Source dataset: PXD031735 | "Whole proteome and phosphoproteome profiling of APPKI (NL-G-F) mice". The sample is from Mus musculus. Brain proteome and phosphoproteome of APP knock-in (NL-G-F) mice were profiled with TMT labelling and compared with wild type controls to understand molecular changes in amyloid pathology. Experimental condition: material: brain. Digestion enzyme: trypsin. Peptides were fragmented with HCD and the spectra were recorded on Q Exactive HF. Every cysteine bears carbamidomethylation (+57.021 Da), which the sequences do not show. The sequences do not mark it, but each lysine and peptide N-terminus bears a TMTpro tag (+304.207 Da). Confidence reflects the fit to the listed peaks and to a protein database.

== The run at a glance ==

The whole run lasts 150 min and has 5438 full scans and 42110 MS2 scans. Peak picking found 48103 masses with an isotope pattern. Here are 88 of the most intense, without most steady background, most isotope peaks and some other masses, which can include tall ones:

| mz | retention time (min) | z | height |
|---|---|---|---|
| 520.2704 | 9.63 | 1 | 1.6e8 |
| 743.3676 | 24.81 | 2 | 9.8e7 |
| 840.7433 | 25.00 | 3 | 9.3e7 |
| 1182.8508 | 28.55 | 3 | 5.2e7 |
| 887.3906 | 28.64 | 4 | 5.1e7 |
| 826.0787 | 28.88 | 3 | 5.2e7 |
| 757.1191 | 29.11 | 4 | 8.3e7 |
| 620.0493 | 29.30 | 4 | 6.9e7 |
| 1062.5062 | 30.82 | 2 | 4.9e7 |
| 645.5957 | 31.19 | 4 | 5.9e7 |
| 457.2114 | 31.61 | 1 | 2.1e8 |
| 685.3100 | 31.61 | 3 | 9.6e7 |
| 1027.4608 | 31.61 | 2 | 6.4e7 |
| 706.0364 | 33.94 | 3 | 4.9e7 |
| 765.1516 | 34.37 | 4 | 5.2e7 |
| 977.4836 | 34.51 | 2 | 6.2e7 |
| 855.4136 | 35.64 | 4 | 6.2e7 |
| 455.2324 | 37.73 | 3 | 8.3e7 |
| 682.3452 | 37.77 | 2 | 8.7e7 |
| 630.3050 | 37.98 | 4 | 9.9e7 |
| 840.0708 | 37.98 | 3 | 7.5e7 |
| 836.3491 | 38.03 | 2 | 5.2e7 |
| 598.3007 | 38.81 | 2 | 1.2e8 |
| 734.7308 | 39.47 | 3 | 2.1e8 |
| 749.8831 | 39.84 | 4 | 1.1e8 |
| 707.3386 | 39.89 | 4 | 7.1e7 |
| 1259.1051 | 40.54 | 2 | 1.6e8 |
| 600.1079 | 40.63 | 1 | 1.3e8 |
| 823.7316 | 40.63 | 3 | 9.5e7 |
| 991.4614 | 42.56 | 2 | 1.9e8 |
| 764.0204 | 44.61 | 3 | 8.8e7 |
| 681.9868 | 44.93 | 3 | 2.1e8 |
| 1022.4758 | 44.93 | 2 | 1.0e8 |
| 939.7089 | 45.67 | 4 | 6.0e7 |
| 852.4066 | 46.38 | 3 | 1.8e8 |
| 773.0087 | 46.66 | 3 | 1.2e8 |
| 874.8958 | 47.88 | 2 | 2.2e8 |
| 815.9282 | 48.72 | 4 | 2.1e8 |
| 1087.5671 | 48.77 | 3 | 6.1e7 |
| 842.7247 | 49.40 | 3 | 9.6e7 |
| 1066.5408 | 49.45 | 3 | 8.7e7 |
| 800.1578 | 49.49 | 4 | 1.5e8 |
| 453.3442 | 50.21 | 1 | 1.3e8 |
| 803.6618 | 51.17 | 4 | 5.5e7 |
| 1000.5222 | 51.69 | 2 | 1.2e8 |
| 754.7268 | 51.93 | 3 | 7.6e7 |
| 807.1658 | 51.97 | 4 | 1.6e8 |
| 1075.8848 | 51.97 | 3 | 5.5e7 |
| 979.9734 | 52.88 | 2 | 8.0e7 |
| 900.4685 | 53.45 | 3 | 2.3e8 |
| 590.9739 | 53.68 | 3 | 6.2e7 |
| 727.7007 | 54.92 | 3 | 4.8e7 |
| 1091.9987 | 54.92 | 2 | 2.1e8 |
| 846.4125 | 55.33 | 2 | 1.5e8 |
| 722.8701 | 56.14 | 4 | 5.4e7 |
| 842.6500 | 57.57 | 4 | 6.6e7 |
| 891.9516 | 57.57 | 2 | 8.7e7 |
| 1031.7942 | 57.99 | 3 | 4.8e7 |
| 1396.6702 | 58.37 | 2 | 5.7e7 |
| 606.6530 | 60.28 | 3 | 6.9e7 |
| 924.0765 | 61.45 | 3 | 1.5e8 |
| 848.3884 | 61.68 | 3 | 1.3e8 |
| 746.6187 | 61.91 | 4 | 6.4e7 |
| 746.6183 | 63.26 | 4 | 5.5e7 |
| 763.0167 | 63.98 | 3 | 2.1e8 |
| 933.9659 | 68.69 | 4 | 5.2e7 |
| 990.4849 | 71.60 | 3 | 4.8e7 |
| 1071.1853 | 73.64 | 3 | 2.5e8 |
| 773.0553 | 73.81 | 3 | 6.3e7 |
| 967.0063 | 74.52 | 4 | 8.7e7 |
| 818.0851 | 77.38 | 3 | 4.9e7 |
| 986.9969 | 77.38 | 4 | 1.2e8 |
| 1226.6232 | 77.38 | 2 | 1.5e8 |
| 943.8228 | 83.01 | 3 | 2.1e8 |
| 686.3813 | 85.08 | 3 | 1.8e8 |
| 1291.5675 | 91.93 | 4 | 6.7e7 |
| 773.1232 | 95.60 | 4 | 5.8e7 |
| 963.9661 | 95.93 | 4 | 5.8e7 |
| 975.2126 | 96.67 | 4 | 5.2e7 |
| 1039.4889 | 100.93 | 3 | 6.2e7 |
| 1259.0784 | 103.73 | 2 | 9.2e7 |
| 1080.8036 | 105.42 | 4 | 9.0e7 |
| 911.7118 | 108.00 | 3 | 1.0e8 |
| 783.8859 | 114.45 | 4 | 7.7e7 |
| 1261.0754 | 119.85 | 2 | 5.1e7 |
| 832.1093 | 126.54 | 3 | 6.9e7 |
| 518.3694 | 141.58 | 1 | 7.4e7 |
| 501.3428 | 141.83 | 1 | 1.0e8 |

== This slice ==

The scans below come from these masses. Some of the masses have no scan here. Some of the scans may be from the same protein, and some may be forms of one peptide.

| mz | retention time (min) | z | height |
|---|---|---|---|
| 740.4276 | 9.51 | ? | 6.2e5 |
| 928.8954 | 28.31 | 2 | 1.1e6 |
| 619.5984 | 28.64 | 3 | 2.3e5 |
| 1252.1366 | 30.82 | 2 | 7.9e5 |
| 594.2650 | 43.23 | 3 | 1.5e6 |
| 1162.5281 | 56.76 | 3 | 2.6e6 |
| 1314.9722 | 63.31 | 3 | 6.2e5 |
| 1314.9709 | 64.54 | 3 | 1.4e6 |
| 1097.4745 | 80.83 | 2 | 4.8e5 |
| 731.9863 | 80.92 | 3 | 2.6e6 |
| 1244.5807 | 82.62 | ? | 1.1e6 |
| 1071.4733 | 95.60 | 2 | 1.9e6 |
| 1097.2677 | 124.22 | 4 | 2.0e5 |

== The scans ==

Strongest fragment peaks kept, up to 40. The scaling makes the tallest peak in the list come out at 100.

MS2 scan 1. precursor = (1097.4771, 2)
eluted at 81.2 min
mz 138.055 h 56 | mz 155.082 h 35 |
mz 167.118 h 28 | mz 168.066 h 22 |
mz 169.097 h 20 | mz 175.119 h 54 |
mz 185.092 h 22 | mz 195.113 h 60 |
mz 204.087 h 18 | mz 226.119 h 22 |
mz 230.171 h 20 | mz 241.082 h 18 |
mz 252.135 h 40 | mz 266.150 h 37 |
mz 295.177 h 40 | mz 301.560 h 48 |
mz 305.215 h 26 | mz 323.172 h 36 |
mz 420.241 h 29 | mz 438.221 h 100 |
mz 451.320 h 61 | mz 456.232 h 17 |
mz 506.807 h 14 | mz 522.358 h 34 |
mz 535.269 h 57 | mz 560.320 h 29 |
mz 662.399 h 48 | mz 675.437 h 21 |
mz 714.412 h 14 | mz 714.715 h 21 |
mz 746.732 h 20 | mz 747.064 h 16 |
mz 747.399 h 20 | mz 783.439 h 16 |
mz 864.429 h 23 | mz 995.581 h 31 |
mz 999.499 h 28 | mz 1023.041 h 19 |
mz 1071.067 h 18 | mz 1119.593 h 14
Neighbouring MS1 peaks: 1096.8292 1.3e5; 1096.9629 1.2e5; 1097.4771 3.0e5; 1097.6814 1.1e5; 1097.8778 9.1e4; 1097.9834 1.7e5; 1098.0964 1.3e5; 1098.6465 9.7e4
Candidates, best first:
- DDISEIQS(ph)LAS(ph)DHSGR	55%
- DDISEIQS(ph)LASDHS(ph)GR	10%
- DDIS(ph)EIQSLAS(ph)DHSGR	10%
- DDISEIQSLAS(ph)DHS(ph)GR	10%
Protein: Tight junction protein 1 (Tjp1, P39447)
Explained peaks, taking the likeliest candidate:
mz 138.055 h 56 id unassigned | mz 155.082 h 35 id unassigned |
mz 167.118 h 28 id unassigned | mz 168.066 h 22 id unassigned |
mz 169.097 h 20 id unassigned | mz 175.119 h 54 id y1 |
mz 185.092 h 22 id unassigned | mz 195.113 h 60 id unassigned |
mz 204.087 h 18 id unassigned | mz 226.119 h 22 id unassigned |
mz 230.171 h 20 id unassigned | mz 241.082 h 18 id unassigned |
mz 252.135 h 40 id unassigned | mz 266.150 h 37 id unassigned |
mz 295.177 h 40 id unassigned | mz 301.560 h 48 id unassigned |
mz 305.215 h 26 id intact tag | mz 323.172 h 36 id unassigned |
mz 420.241 h 29 id b1 | mz 438.221 h 100 id y4-H2O |
mz 451.320 h 61 id unassigned | mz 456.232 h 17 id y4 |
mz 506.807 h 14 id unassigned | mz 522.358 h 34 id unassigned |
mz 535.269 h 57 id b2 | mz 560.320 h 29 id unassigned |
mz 662.399 h 48 id unassigned | mz 675.437 h 21 id unassigned |
mz 714.412 h 14 id unassigned | mz 714.715 h 21 id unassigned |
mz 746.732 h 20 id unassigned | mz 747.064 h 16 id unassigned |
mz 747.399 h 20 id unassigned | mz 783.439 h 16 id unassigned |
mz 864.429 h 23 id b5 | mz 995.581 h 31 id unassigned |
mz 999.499 h 28 id unassigned | mz 1023.041 h 19 id unassigned |
mz 1071.067 h 18 id unassigned | mz 1119.593 h 14 id unassigned

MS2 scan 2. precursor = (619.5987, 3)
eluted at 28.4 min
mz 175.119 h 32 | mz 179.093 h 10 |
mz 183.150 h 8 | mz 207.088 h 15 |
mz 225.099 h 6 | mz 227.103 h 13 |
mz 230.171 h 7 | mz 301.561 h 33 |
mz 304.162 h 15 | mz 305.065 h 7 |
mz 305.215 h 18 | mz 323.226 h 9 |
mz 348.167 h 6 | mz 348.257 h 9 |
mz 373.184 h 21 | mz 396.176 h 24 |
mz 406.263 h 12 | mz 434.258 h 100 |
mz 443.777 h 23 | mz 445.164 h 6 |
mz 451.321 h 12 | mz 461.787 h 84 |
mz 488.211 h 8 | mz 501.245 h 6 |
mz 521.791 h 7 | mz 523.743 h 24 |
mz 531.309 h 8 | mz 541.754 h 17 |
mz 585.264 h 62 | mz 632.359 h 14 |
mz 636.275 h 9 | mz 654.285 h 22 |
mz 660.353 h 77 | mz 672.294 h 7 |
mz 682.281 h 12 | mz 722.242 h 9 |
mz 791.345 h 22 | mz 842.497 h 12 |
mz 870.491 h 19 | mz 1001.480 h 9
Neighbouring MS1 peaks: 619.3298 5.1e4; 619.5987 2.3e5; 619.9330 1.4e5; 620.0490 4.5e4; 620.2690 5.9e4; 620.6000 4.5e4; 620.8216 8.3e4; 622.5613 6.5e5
Candidates, best first:
- EPEPLHS(ph)PDS(ph)ER	99%
Protein: Ral GTPase-activating protein subunit alpha-1 (Ralgapa1, Q6GYP7)
Explained peaks:
mz 175.119 h 32 id y1 | mz 179.093 h 10 id unassigned |
mz 183.150 h 8 id unassigned | mz 207.088 h 15 id unassigned |
mz 225.099 h 6 id unassigned | mz 227.103 h 13 id PE internal |
mz 230.171 h 7 id unassigned | mz 301.561 h 33 id unassigned |
mz 304.162 h 15 id y2 | mz 305.065 h 7 id HS(ph) internal |
mz 305.215 h 18 id intact tag | mz 323.226 h 9 id unassigned |
mz 348.167 h 6 id unassigned | mz 348.257 h 9 id unassigned |
mz 373.184 h 21 id y3-H3PO4 | mz 396.176 h 24 id unassigned |
mz 406.263 h 12 id a1 | mz 434.258 h 100 id b1 |
mz 443.777 h 23 id unassigned | mz 445.164 h 6 id y7-H3PO4²⁺ |
mz 451.321 h 12 id unassigned | mz 461.787 h 84 id unassigned |
mz 488.211 h 8 id y4-H3PO4 | mz 501.245 h 6 id unassigned |
mz 521.791 h 7 id unassigned | mz 523.743 h 24 id unassigned |
mz 531.309 h 8 id b2 | mz 541.754 h 17 id unassigned |
mz 585.264 h 62 id y5-H3PO4 | mz 632.359 h 14 id a3 |
mz 636.275 h 9 id unassigned | mz 654.285 h 22 id unassigned |
mz 660.353 h 77 id b3 | mz 672.294 h 7 id unassigned |
mz 682.281 h 12 id unassigned | mz 722.242 h 9 id unassigned |
mz 791.345 h 22 id unassigned | mz 842.497 h 12 id a5 |
mz 870.491 h 19 id b5 | mz 1001.480 h 9 id unassigned

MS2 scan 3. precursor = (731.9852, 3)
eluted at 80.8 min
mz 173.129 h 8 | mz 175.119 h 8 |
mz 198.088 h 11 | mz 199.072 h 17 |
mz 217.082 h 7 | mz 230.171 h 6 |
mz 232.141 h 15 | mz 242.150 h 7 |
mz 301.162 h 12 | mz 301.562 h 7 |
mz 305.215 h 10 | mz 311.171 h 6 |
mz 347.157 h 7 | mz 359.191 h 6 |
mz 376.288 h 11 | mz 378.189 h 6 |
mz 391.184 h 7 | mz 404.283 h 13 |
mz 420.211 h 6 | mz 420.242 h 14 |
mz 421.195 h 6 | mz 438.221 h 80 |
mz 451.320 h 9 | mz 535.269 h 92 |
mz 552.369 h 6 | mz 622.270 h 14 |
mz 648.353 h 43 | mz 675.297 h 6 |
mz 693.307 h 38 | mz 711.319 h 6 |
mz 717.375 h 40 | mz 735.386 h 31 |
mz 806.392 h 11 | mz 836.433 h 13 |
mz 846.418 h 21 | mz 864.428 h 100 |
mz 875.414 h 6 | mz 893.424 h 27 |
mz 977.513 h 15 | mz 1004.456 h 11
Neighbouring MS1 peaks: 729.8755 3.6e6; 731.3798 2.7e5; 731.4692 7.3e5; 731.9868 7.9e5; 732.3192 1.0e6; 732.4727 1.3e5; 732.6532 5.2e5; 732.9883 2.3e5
Candidates, best first:
- DDISEIQS(ph)LASDHS(ph)GR	90%
- DDISEIQSLAS(ph)DHS(ph)GR	10%
Protein: Tight junction protein 1 (Tjp1, P39447)
Explained peaks, taking the likeliest candidate:
mz 173.129 h 8 id unassigned | mz 175.119 h 8 id y1 |
mz 198.088 h 11 id unassigned | mz 199.072 h 17 id SE-H2O internal |
mz 217.082 h 7 id SE internal | mz 230.171 h 6 id unassigned |
mz 232.141 h 15 id y2 | mz 242.150 h 7 id IQ internal |
mz 301.162 h 12 id y3-H3PO4 | mz 301.562 h 7 id unassigned |
mz 305.215 h 10 id intact tag | mz 311.171 h 6 id unassigned |
mz 347.157 h 7 id unassigned | mz 359.191 h 6 id unassigned |
mz 376.288 h 11 id unassigned | mz 378.189 h 6 id unassigned |
mz 391.184 h 7 id unassigned | mz 404.283 h 13 id unassigned |
mz 420.211 h 6 id unassigned | mz 420.242 h 14 id b1 |
mz 421.195 h 6 id unassigned | mz 438.221 h 80 id y4-H3PO4 |
mz 451.320 h 9 id unassigned | mz 535.269 h 92 id b2 |
mz 552.369 h 6 id unassigned | mz 622.270 h 14 id unassigned |
mz 648.353 h 43 id b3 | mz 675.297 h 6 id unassigned |
mz 693.307 h 38 id unassigned | mz 711.319 h 6 id y7-H3PO4 |
mz 717.375 h 40 id b4-H2O | mz 735.386 h 31 id b4 |
mz 806.392 h 11 id unassigned | mz 836.433 h 13 id a5 |
mz 846.418 h 21 id b5-H2O | mz 864.428 h 100 id b5 |
mz 875.414 h 6 id unassigned | mz 893.424 h 27 id unassigned |
mz 977.513 h 15 id b6 | mz 1004.456 h 11 id unassigned

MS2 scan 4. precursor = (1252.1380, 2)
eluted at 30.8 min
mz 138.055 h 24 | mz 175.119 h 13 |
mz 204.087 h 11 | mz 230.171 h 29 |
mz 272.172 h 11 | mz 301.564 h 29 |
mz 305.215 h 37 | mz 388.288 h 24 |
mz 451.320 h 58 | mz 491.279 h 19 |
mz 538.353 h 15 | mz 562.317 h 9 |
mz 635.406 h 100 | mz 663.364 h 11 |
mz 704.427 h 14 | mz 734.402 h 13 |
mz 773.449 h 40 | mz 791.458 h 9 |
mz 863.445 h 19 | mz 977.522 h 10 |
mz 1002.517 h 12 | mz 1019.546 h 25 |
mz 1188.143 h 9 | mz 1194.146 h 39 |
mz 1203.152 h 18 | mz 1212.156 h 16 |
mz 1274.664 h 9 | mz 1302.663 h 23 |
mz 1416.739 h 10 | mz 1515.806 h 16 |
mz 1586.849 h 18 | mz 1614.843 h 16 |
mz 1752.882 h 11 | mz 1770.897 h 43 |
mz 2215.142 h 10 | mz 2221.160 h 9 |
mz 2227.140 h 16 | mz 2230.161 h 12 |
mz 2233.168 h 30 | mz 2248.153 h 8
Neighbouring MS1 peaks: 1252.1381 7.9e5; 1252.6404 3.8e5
Candidates, best first:
- GEATAERPGEAAVASS(ph)PSK	98%
Protein: Myristoylated alanine-rich C-kinase substrate (Marcks, P26645)
Explained peaks:
mz 138.055 h 24 id unassigned | mz 175.119 h 13 id unassigned |
mz 204.087 h 11 id unassigned | mz 230.171 h 29 id unassigned |
mz 272.172 h 11 id unassigned | mz 301.564 h 29 id unassigned |
mz 305.215 h 37 id intact tag | mz 388.288 h 24 id unassigned |
mz 451.320 h 58 id y1 | mz 491.279 h 19 id b2 |
mz 538.353 h 15 id y2 | mz 562.317 h 9 id b3 |
mz 635.406 h 100 id y3 | mz 663.364 h 11 id b4 |
mz 704.427 h 14 id y4-H3PO4 | mz 734.402 h 13 id b5 |
mz 773.449 h 40 id unassigned | mz 791.458 h 9 id y5-H3PO4 |
mz 863.445 h 19 id b6 | mz 977.522 h 10 id unassigned |
mz 1002.517 h 12 id b7-NH3 | mz 1019.546 h 25 id b7 |
mz 1188.143 h 9 id unassigned | mz 1194.146 h 39 id unassigned |
mz 1203.152 h 18 id prec-H3PO4²⁺ | mz 1212.156 h 16 id unassigned |
mz 1274.664 h 9 id a10 | mz 1302.663 h 23 id b10 |
mz 1416.739 h 10 id unassigned | mz 1515.806 h 16 id unassigned |
mz 1586.849 h 18 id a14 | mz 1614.843 h 16 id b14 |
mz 1752.882 h 11 id unassigned | mz 1770.897 h 43 id b16-H3PO4 |
mz 2215.142 h 10 id unassigned | mz 2221.160 h 9 id unassigned |
mz 2227.140 h 16 id unassigned | mz 2230.161 h 12 id unassigned |
mz 2233.168 h 30 id unassigned | mz 2248.153 h 8 id unassigned

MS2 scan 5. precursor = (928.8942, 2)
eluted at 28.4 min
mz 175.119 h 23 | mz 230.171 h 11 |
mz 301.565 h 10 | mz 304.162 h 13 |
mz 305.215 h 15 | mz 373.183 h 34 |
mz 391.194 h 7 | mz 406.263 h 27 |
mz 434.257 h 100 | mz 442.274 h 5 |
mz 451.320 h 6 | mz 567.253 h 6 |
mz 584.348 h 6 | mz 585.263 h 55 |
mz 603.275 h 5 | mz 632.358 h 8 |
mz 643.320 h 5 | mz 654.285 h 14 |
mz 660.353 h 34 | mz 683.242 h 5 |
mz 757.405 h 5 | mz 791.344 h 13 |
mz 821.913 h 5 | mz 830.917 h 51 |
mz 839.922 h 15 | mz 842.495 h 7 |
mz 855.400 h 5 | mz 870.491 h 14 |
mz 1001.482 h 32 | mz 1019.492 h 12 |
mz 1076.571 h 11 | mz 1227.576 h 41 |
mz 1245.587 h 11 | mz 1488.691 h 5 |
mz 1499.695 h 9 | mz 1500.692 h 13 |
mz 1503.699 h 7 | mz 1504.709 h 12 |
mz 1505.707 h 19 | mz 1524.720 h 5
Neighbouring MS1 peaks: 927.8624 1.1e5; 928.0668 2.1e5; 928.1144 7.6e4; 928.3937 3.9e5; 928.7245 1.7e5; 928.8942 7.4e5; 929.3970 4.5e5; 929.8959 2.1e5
Same neutral mass as scan 2, at another charge and at about the same time. The peaks in common include that scan's b1, b3, b5, y1 and y2.
Candidates, best first:
- EPEPLHS(ph)PDS(ph)ER	99%
Protein: Ral GTPase-activating protein subunit alpha-1 (Ralgapa1, Q6GYP7)
Explained peaks:
mz 175.119 h 23 id y1 | mz 230.171 h 11 id unassigned |
mz 301.565 h 10 id unassigned | mz 304.162 h 13 id y2 |
mz 305.215 h 15 id intact tag | mz 373.183 h 34 id y3-H3PO4 |
mz 391.194 h 7 id unassigned | mz 406.263 h 27 id a1 |
mz 434.257 h 100 id b1 | mz 442.274 h 5 id unassigned |
mz 451.320 h 6 id unassigned | mz 567.253 h 6 id unassigned |
mz 584.348 h 6 id unassigned | mz 585.263 h 55 id y5-H3PO4 |
mz 603.275 h 5 id unassigned | mz 632.358 h 8 id a3 |
mz 643.320 h 5 id unassigned | mz 654.285 h 14 id unassigned |
mz 660.353 h 34 id b3 | mz 683.242 h 5 id y5 |
mz 757.405 h 5 id b4 | mz 791.344 h 13 id unassigned |
mz 821.913 h 5 id unassigned | mz 830.917 h 51 id unassigned |
mz 839.922 h 15 id unassigned | mz 842.495 h 7 id a5 |
mz 855.400 h 5 id unassigned | mz 870.491 h 14 id b5 |
mz 1001.482 h 32 id unassigned | mz 1019.492 h 12 id unassigned |
mz 1076.571 h 11 id b7-H3PO4 | mz 1227.576 h 41 id unassigned |
mz 1245.587 h 11 id unassigned | mz 1488.691 h 5 id unassigned |
mz 1499.695 h 9 id unassigned | mz 1500.692 h 13 id unassigned |
mz 1503.699 h 7 id unassigned | mz 1504.709 h 12 id unassigned |
mz 1505.707 h 19 id unassigned | mz 1524.720 h 5 id unassigned

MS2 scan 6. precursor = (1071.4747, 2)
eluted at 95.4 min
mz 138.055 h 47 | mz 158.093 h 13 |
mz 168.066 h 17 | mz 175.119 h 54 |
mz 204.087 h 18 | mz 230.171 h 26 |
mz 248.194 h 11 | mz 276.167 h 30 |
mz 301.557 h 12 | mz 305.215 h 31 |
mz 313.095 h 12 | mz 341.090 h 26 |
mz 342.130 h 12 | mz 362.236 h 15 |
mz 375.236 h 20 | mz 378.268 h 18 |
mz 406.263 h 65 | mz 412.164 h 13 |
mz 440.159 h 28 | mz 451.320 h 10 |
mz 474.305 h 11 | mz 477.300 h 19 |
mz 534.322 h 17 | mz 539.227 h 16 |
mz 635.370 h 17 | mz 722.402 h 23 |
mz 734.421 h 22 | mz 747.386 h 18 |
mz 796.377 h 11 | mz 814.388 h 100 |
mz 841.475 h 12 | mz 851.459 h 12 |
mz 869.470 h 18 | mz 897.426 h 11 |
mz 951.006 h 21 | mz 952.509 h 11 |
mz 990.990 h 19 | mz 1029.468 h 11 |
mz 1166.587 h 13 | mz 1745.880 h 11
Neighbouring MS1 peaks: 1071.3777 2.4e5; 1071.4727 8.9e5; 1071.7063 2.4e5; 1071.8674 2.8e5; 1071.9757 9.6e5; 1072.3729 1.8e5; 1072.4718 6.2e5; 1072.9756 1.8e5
Candidates, best first:
- TAGTSFM(ox)MT(ph)PY(ph)VVTR	60%
- TAGTSFMM(ox)T(ph)PY(ph)VVTR	35%
Protein: Mitogen-activated protein kinase 8 (Mapk8, Q91Y86) (or a close relative)
Explained peaks, taking the likeliest candidate:
mz 138.055 h 47 id unassigned | mz 158.093 h 13 id y1-NH3 |
mz 168.066 h 17 id unassigned | mz 175.119 h 54 id y1 |
mz 204.087 h 18 id unassigned | mz 230.171 h 26 id unassigned |
mz 248.194 h 11 id unassigned | mz 276.167 h 30 id y2 |
mz 301.557 h 12 id unassigned | mz 305.215 h 31 id intact tag |
mz 313.095 h 12 id PY(ph)-CO internal | mz 341.090 h 26 id PY(ph) internal |
mz 342.130 h 12 id unassigned | mz 362.236 h 15 id unassigned |
mz 375.236 h 20 id y3 | mz 378.268 h 18 id a1 |
mz 406.263 h 65 id b1 | mz 412.164 h 13 id unassigned |
mz 440.159 h 28 id PY(ph)V internal | mz 451.320 h 10 id unassigned |
mz 474.305 h 11 id y4 | mz 477.300 h 19 id b2 |
mz 534.322 h 17 id b3 | mz 539.227 h 16 id PY(ph)VV internal |
mz 635.370 h 17 id b4 | mz 722.402 h 23 id b5 |
mz 734.421 h 22 id unassigned | mz 747.386 h 18 id unassigned |
mz 796.377 h 11 id y6-H2O | mz 814.388 h 100 id y6 |
mz 841.475 h 12 id a6 | mz 851.459 h 12 id b6-H2O |
mz 869.470 h 18 id b6 | mz 897.426 h 11 id y7-H3PO4 |
mz 951.006 h 21 id unassigned | mz 952.509 h 11 id b7-CH4SO |
mz 990.990 h 19 id unassigned | mz 1029.468 h 11 id unassigned |
mz 1166.587 h 13 id unassigned | mz 1745.880 h 11 id unassigned

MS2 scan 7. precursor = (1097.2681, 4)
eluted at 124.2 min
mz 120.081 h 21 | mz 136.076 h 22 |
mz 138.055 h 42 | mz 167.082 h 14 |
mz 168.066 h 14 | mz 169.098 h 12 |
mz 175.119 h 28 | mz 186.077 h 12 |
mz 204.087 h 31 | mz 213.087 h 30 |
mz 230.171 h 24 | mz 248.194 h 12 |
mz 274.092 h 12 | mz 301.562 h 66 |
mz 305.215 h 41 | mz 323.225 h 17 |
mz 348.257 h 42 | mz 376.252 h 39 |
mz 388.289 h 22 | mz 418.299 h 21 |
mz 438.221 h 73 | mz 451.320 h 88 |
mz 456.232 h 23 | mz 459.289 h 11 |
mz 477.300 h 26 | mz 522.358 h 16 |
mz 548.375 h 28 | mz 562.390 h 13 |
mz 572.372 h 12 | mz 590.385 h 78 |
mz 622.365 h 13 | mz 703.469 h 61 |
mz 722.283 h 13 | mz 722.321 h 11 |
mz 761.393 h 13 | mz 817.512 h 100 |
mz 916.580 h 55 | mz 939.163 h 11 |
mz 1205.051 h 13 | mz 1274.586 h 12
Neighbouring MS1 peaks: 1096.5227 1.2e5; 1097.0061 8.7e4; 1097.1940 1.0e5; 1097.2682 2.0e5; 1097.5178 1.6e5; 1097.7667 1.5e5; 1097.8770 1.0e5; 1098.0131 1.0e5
Candidates, best first: unassigned

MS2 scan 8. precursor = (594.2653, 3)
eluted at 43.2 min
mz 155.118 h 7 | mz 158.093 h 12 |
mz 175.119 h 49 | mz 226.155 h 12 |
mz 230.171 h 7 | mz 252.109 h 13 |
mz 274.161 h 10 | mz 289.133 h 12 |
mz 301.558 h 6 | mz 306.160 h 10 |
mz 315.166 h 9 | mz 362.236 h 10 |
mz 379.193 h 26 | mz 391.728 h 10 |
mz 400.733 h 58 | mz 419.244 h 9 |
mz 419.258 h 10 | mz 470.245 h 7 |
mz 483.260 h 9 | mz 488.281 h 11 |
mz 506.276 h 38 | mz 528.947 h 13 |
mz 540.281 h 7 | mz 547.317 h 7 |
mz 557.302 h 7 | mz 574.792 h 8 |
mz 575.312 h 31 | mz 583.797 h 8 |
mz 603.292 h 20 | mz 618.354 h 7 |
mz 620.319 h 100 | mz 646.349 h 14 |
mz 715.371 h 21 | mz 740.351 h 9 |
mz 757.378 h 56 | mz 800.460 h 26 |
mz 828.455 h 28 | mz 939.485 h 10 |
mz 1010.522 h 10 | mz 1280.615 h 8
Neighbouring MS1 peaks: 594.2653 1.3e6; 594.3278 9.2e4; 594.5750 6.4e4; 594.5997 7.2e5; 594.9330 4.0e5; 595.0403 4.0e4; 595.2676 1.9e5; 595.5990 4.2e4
Candidates, best first:
- GGS(ph)SAS(ph)LHNSLMR	65%
- GGSS(ph)AS(ph)LHNSLMR	30%
Protein: Sodium/potassium/calcium exchanger 2 (Slc24a2, Q8BUN9)
Explained peaks, taking the likeliest candidate:
mz 155.118 h 7 id unassigned | mz 158.093 h 12 id y1-NH3 |
mz 175.119 h 49 id y1 | mz 226.155 h 12 id unassigned |
mz 230.171 h 7 id unassigned | mz 252.109 h 13 id HN internal |
mz 274.161 h 10 id unassigned | mz 289.133 h 12 id y2-NH3 |
mz 301.558 h 6 id unassigned | mz 306.160 h 10 id y2 |
mz 315.166 h 9 id NSL internal | mz 362.236 h 10 id b1 |
mz 379.193 h 26 id y6²⁺ | mz 391.728 h 10 id unassigned |
mz 400.733 h 58 id unassigned | mz 419.244 h 9 id y3 |
mz 419.258 h 10 id b2 | mz 470.245 h 7 id y8-H3PO4²⁺ |
mz 483.260 h 9 id unassigned | mz 488.281 h 11 id b3-H3PO4 |
mz 506.276 h 38 id y4 | mz 528.947 h 13 id unassigned |
mz 540.281 h 7 id unassigned | mz 547.317 h 7 id unassigned |
mz 557.302 h 7 id unassigned | mz 574.792 h 8 id unassigned |
mz 575.312 h 31 id b4-H3PO4 | mz 583.797 h 8 id unassigned |
mz 603.292 h 20 id y5-NH3 | mz 618.354 h 7 id unassigned |
mz 620.319 h 100 id y5 | mz 646.349 h 14 id b5-H3PO4 |
mz 715.371 h 21 id unassigned | mz 740.351 h 9 id y6-NH3 |
mz 757.378 h 56 id y6 | mz 800.460 h 26 id unassigned |
mz 828.455 h 28 id unassigned | mz 939.485 h 10 id y8-H3PO4 |
mz 1010.522 h 10 id y9-H3PO4 | mz 1280.615 h 8 id unassigned

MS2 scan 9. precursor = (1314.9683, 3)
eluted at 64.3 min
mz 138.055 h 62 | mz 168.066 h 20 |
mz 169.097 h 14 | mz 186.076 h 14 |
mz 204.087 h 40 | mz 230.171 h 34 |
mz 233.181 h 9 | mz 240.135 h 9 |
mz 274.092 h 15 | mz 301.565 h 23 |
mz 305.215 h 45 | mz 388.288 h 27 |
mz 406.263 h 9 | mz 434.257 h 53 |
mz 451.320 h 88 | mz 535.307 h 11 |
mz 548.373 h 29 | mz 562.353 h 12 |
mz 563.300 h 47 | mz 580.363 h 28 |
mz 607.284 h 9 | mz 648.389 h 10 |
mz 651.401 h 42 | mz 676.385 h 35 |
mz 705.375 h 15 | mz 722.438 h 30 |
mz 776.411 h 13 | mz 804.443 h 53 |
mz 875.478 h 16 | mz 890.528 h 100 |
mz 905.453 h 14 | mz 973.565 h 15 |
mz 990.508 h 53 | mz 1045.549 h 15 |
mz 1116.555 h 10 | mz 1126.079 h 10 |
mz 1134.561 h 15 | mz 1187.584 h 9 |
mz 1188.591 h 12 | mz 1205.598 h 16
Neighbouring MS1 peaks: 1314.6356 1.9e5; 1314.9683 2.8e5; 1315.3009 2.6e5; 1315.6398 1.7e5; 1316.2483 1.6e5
Candidates, best first:
- EELQAN(deam)GS(ph)APAADKEEPAS(ph)GSAATPAAAEK selected as M+1	90%
Protein: Myristoylated alanine-rich C-kinase substrate (Marcks, P26645)
Explained peaks:
mz 138.055 h 62 id unassigned | mz 168.066 h 20 id unassigned |
mz 169.097 h 14 id AP internal | mz 186.076 h 14 id unassigned |
mz 204.087 h 40 id unassigned | mz 230.171 h 34 id unassigned |
mz 233.181 h 9 id unassigned | mz 240.135 h 9 id APA internal |
mz 274.092 h 15 id unassigned | mz 301.565 h 23 id unassigned |
mz 305.215 h 45 id intact tag | mz 388.288 h 27 id unassigned |
mz 406.263 h 9 id a1 | mz 434.257 h 53 id b1 |
mz 451.320 h 88 id y1 | mz 535.307 h 11 id a2 |
mz 548.373 h 29 id unassigned | mz 562.353 h 12 id y2-H2O |
mz 563.300 h 47 id b2 | mz 580.363 h 28 id y2 |
mz 607.284 h 9 id unassigned | mz 648.389 h 10 id a3 |
mz 651.401 h 42 id y3 | mz 676.385 h 35 id b3 |
mz 705.375 h 15 id unassigned | mz 722.438 h 30 id y4 |
mz 776.411 h 13 id unassigned | mz 804.443 h 53 id b4 |
mz 875.478 h 16 id b5 | mz 890.528 h 100 id y6 |
mz 905.453 h 14 id unassigned | mz 973.565 h 15 id y7-H2O |
mz 990.508 h 53 id b6 | mz 1045.549 h 15 id unassigned |
mz 1116.555 h 10 id b8-H3PO4 | mz 1126.079 h 10 id unassigned |
mz 1134.561 h 15 id unassigned | mz 1187.584 h 9 id b9-H3PO4 |
mz 1188.591 h 12 id b9-H3PO4 M+1 | mz 1205.598 h 16 id unassigned

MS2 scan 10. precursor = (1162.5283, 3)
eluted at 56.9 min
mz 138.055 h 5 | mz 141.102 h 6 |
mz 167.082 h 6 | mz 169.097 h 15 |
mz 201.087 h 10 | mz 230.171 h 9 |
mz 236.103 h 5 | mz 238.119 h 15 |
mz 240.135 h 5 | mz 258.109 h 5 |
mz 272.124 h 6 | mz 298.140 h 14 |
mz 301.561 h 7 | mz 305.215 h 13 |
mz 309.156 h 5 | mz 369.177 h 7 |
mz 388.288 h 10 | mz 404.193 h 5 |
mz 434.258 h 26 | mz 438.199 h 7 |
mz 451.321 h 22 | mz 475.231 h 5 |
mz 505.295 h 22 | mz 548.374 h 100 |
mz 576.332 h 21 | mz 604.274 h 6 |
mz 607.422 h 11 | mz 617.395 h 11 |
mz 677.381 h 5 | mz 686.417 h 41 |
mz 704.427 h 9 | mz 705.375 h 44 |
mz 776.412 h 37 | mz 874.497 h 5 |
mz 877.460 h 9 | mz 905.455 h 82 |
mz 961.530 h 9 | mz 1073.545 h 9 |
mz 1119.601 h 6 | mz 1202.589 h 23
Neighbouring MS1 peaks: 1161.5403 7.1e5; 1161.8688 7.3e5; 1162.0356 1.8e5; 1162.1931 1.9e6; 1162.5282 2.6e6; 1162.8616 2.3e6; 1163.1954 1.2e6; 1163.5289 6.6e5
Candidates, best first:
- EAAEAEPAEPSS(ph)PAAEAEGASASSTSS(ph)PK selected as M+1	40%
- EAAEAEPAEPS(ph)SPAAEAEGASASSTSS(ph)PK selected as M+1	10%
- EAAEAEPAEPSSPAAEAEGAS(ph)ASSTSS(ph)PK selected as M+1	10%
- EAAEAEPAEPSSPAAEAEGASAS(ph)STSS(ph)PK selected as M+1	10%
Protein: Myristoylated alanine-rich C-kinase substrate (Marcks, P26645), if the peptide is right
Explained peaks, taking the likeliest candidate:
mz 138.055 h 5 id unassigned | mz 141.102 h 6 id PA-CO internal |
mz 167.082 h 6 id unassigned | mz 169.097 h 15 id PA internal |
mz 201.087 h 10 id AE internal | mz 230.171 h 9 id unassigned |
mz 236.103 h 5 id unassigned | mz 238.119 h 15 id unassigned |
mz 240.135 h 5 id PAA internal | mz 258.109 h 5 id AEG internal |
mz 272.124 h 6 id AAE internal | mz 298.140 h 14 id AEP internal |
mz 301.561 h 7 id unassigned | mz 305.215 h 13 id intact tag |
mz 309.156 h 5 id unassigned | mz 369.177 h 7 id AEPA internal |
mz 388.288 h 10 id unassigned | mz 404.193 h 5 id unassigned |
mz 434.258 h 26 id b1 | mz 438.199 h 7 id unassigned |
mz 451.321 h 22 id y1 | mz 475.231 h 5 id unassigned |
mz 505.295 h 22 id b2 | mz 548.374 h 100 id y2 |
mz 576.332 h 21 id b3 | mz 604.274 h 6 id unassigned |
mz 607.422 h 11 id unassigned | mz 617.395 h 11 id y3-H3PO4 |
mz 677.381 h 5 id a4 | mz 686.417 h 41 id unassigned |
mz 704.427 h 9 id y4-H3PO4 | mz 705.375 h 44 id b4 |
mz 776.412 h 37 id b5 | mz 874.497 h 5 id unassigned |
mz 877.460 h 9 id a6 | mz 905.455 h 82 id b6 |
mz 961.530 h 9 id unassigned | mz 1073.545 h 9 id b8 |
mz 1119.601 h 6 id unassigned | mz 1202.589 h 23 id b9

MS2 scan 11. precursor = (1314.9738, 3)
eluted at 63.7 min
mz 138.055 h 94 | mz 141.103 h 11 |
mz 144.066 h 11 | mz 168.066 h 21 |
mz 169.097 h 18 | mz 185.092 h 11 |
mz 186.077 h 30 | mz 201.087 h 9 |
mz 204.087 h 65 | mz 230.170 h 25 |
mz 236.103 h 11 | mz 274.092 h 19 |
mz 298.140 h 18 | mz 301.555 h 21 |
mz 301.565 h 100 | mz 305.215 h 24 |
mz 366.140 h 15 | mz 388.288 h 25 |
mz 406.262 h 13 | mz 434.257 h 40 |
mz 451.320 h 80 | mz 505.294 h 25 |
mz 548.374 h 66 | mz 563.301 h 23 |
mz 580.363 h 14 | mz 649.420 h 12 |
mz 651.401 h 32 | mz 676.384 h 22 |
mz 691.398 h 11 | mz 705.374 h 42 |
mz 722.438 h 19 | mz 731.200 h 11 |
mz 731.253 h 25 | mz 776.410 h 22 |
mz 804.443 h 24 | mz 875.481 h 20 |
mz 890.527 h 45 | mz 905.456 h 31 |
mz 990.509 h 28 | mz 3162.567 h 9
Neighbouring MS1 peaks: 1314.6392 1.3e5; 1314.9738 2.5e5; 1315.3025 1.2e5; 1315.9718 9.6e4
Candidates, best first:
- EELQAN(deam)GS(ph)APAADKEEPAS(ph)GSAATPAAAEK selected as M+1	75%
- EELQANGS(ph)APAADKEEPASGSAAT(ph)PAAAEK selected as M+2	5%
Protein: Myristoylated alanine-rich C-kinase substrate (Marcks, P26645)
Explained peaks, taking the likeliest candidate:
mz 138.055 h 94 id unassigned | mz 141.103 h 11 id unassigned |
mz 144.066 h 11 id unassigned | mz 168.066 h 21 id unassigned |
mz 169.097 h 18 id unassigned | mz 185.092 h 11 id unassigned |
mz 186.077 h 30 id unassigned | mz 201.087 h 9 id unassigned |
mz 204.087 h 65 id unassigned | mz 230.170 h 25 id unassigned |
mz 236.103 h 11 id unassigned | mz 274.092 h 19 id unassigned |
mz 298.140 h 18 id EPA internal | mz 301.555 h 21 id unassigned |
mz 301.565 h 100 id unassigned | mz 305.215 h 24 id intact tag |
mz 366.140 h 15 id unassigned | mz 388.288 h 25 id unassigned |
mz 406.262 h 13 id a1 | mz 434.257 h 40 id b1 |
mz 451.320 h 80 id y1 | mz 505.294 h 25 id unassigned |
mz 548.374 h 66 id unassigned | mz 563.301 h 23 id b2 |
mz 580.363 h 14 id y2 | mz 649.420 h 12 id unassigned |
mz 651.401 h 32 id y3 | mz 676.384 h 22 id b3 |
mz 691.398 h 11 id KEE internal | mz 705.374 h 42 id unassigned |
mz 722.438 h 19 id y4 | mz 731.200 h 11 id unassigned |
mz 731.253 h 25 id unassigned | mz 776.410 h 22 id unassigned |
mz 804.443 h 24 id b4 | mz 875.481 h 20 id b5 |
mz 890.527 h 45 id y6 | mz 905.456 h 31 id unassigned |
mz 990.509 h 28 id b6 | mz 3162.567 h 9 id unassigned

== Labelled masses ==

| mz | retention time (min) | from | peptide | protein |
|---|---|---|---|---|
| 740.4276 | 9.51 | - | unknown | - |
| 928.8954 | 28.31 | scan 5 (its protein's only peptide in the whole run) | EPEPLHS(ph)PDS(ph)ER | Ralgapa1 (rests on one peptide) |
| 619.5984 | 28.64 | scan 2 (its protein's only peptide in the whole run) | EPEPLHS(ph)PDS(ph)ER | Ralgapa1 (rests on one peptide) |
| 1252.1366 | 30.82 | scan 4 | GEATAERPGEAAVASS(ph)PSK | Marcks |
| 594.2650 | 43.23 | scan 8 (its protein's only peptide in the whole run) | GGS(ph)SAS(ph)LHNSLMR (site uncertain) | Slc24a2 (rests on one peptide) |
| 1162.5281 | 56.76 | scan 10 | EAAEAEPAEPSS(ph)PAAEAEGASASSTSS(ph)PK selected as M+1 (only a guess) | Marcks, if the peptide is right |
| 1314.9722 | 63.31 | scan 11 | EELQAN(deam)GS(ph)APAADKEEPAS(ph)GSAATPAAAEK selected as M+1 (modification uncertain) | Marcks |
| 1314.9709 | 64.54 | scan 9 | EELQAN(deam)GS(ph)APAADKEEPAS(ph)GSAATPAAAEK selected as M+1 | Marcks |
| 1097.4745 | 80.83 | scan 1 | DDISEIQS(ph)LAS(ph)DHSGR (site uncertain) | Tjp1 |
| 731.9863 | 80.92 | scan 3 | DDISEIQS(ph)LASDHS(ph)GR (site uncertain) | Tjp1 |
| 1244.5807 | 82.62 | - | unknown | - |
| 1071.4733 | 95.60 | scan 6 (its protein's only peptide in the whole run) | TAGTSFM(ox)MT(ph)PY(ph)VVTR (site uncertain) | Mapk8 (or a close relative) (rests on one peptide) |
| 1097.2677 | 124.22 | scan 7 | unknown | - |

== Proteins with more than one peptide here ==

- Scans 4, 9 and 11: 2 peptides of Myristoylated alanine-rich C-kinase substrate (Marcks, P26645). These scans cover residues 12-30 and 56-85 of its 309 residues. Scan 10 may belong here too.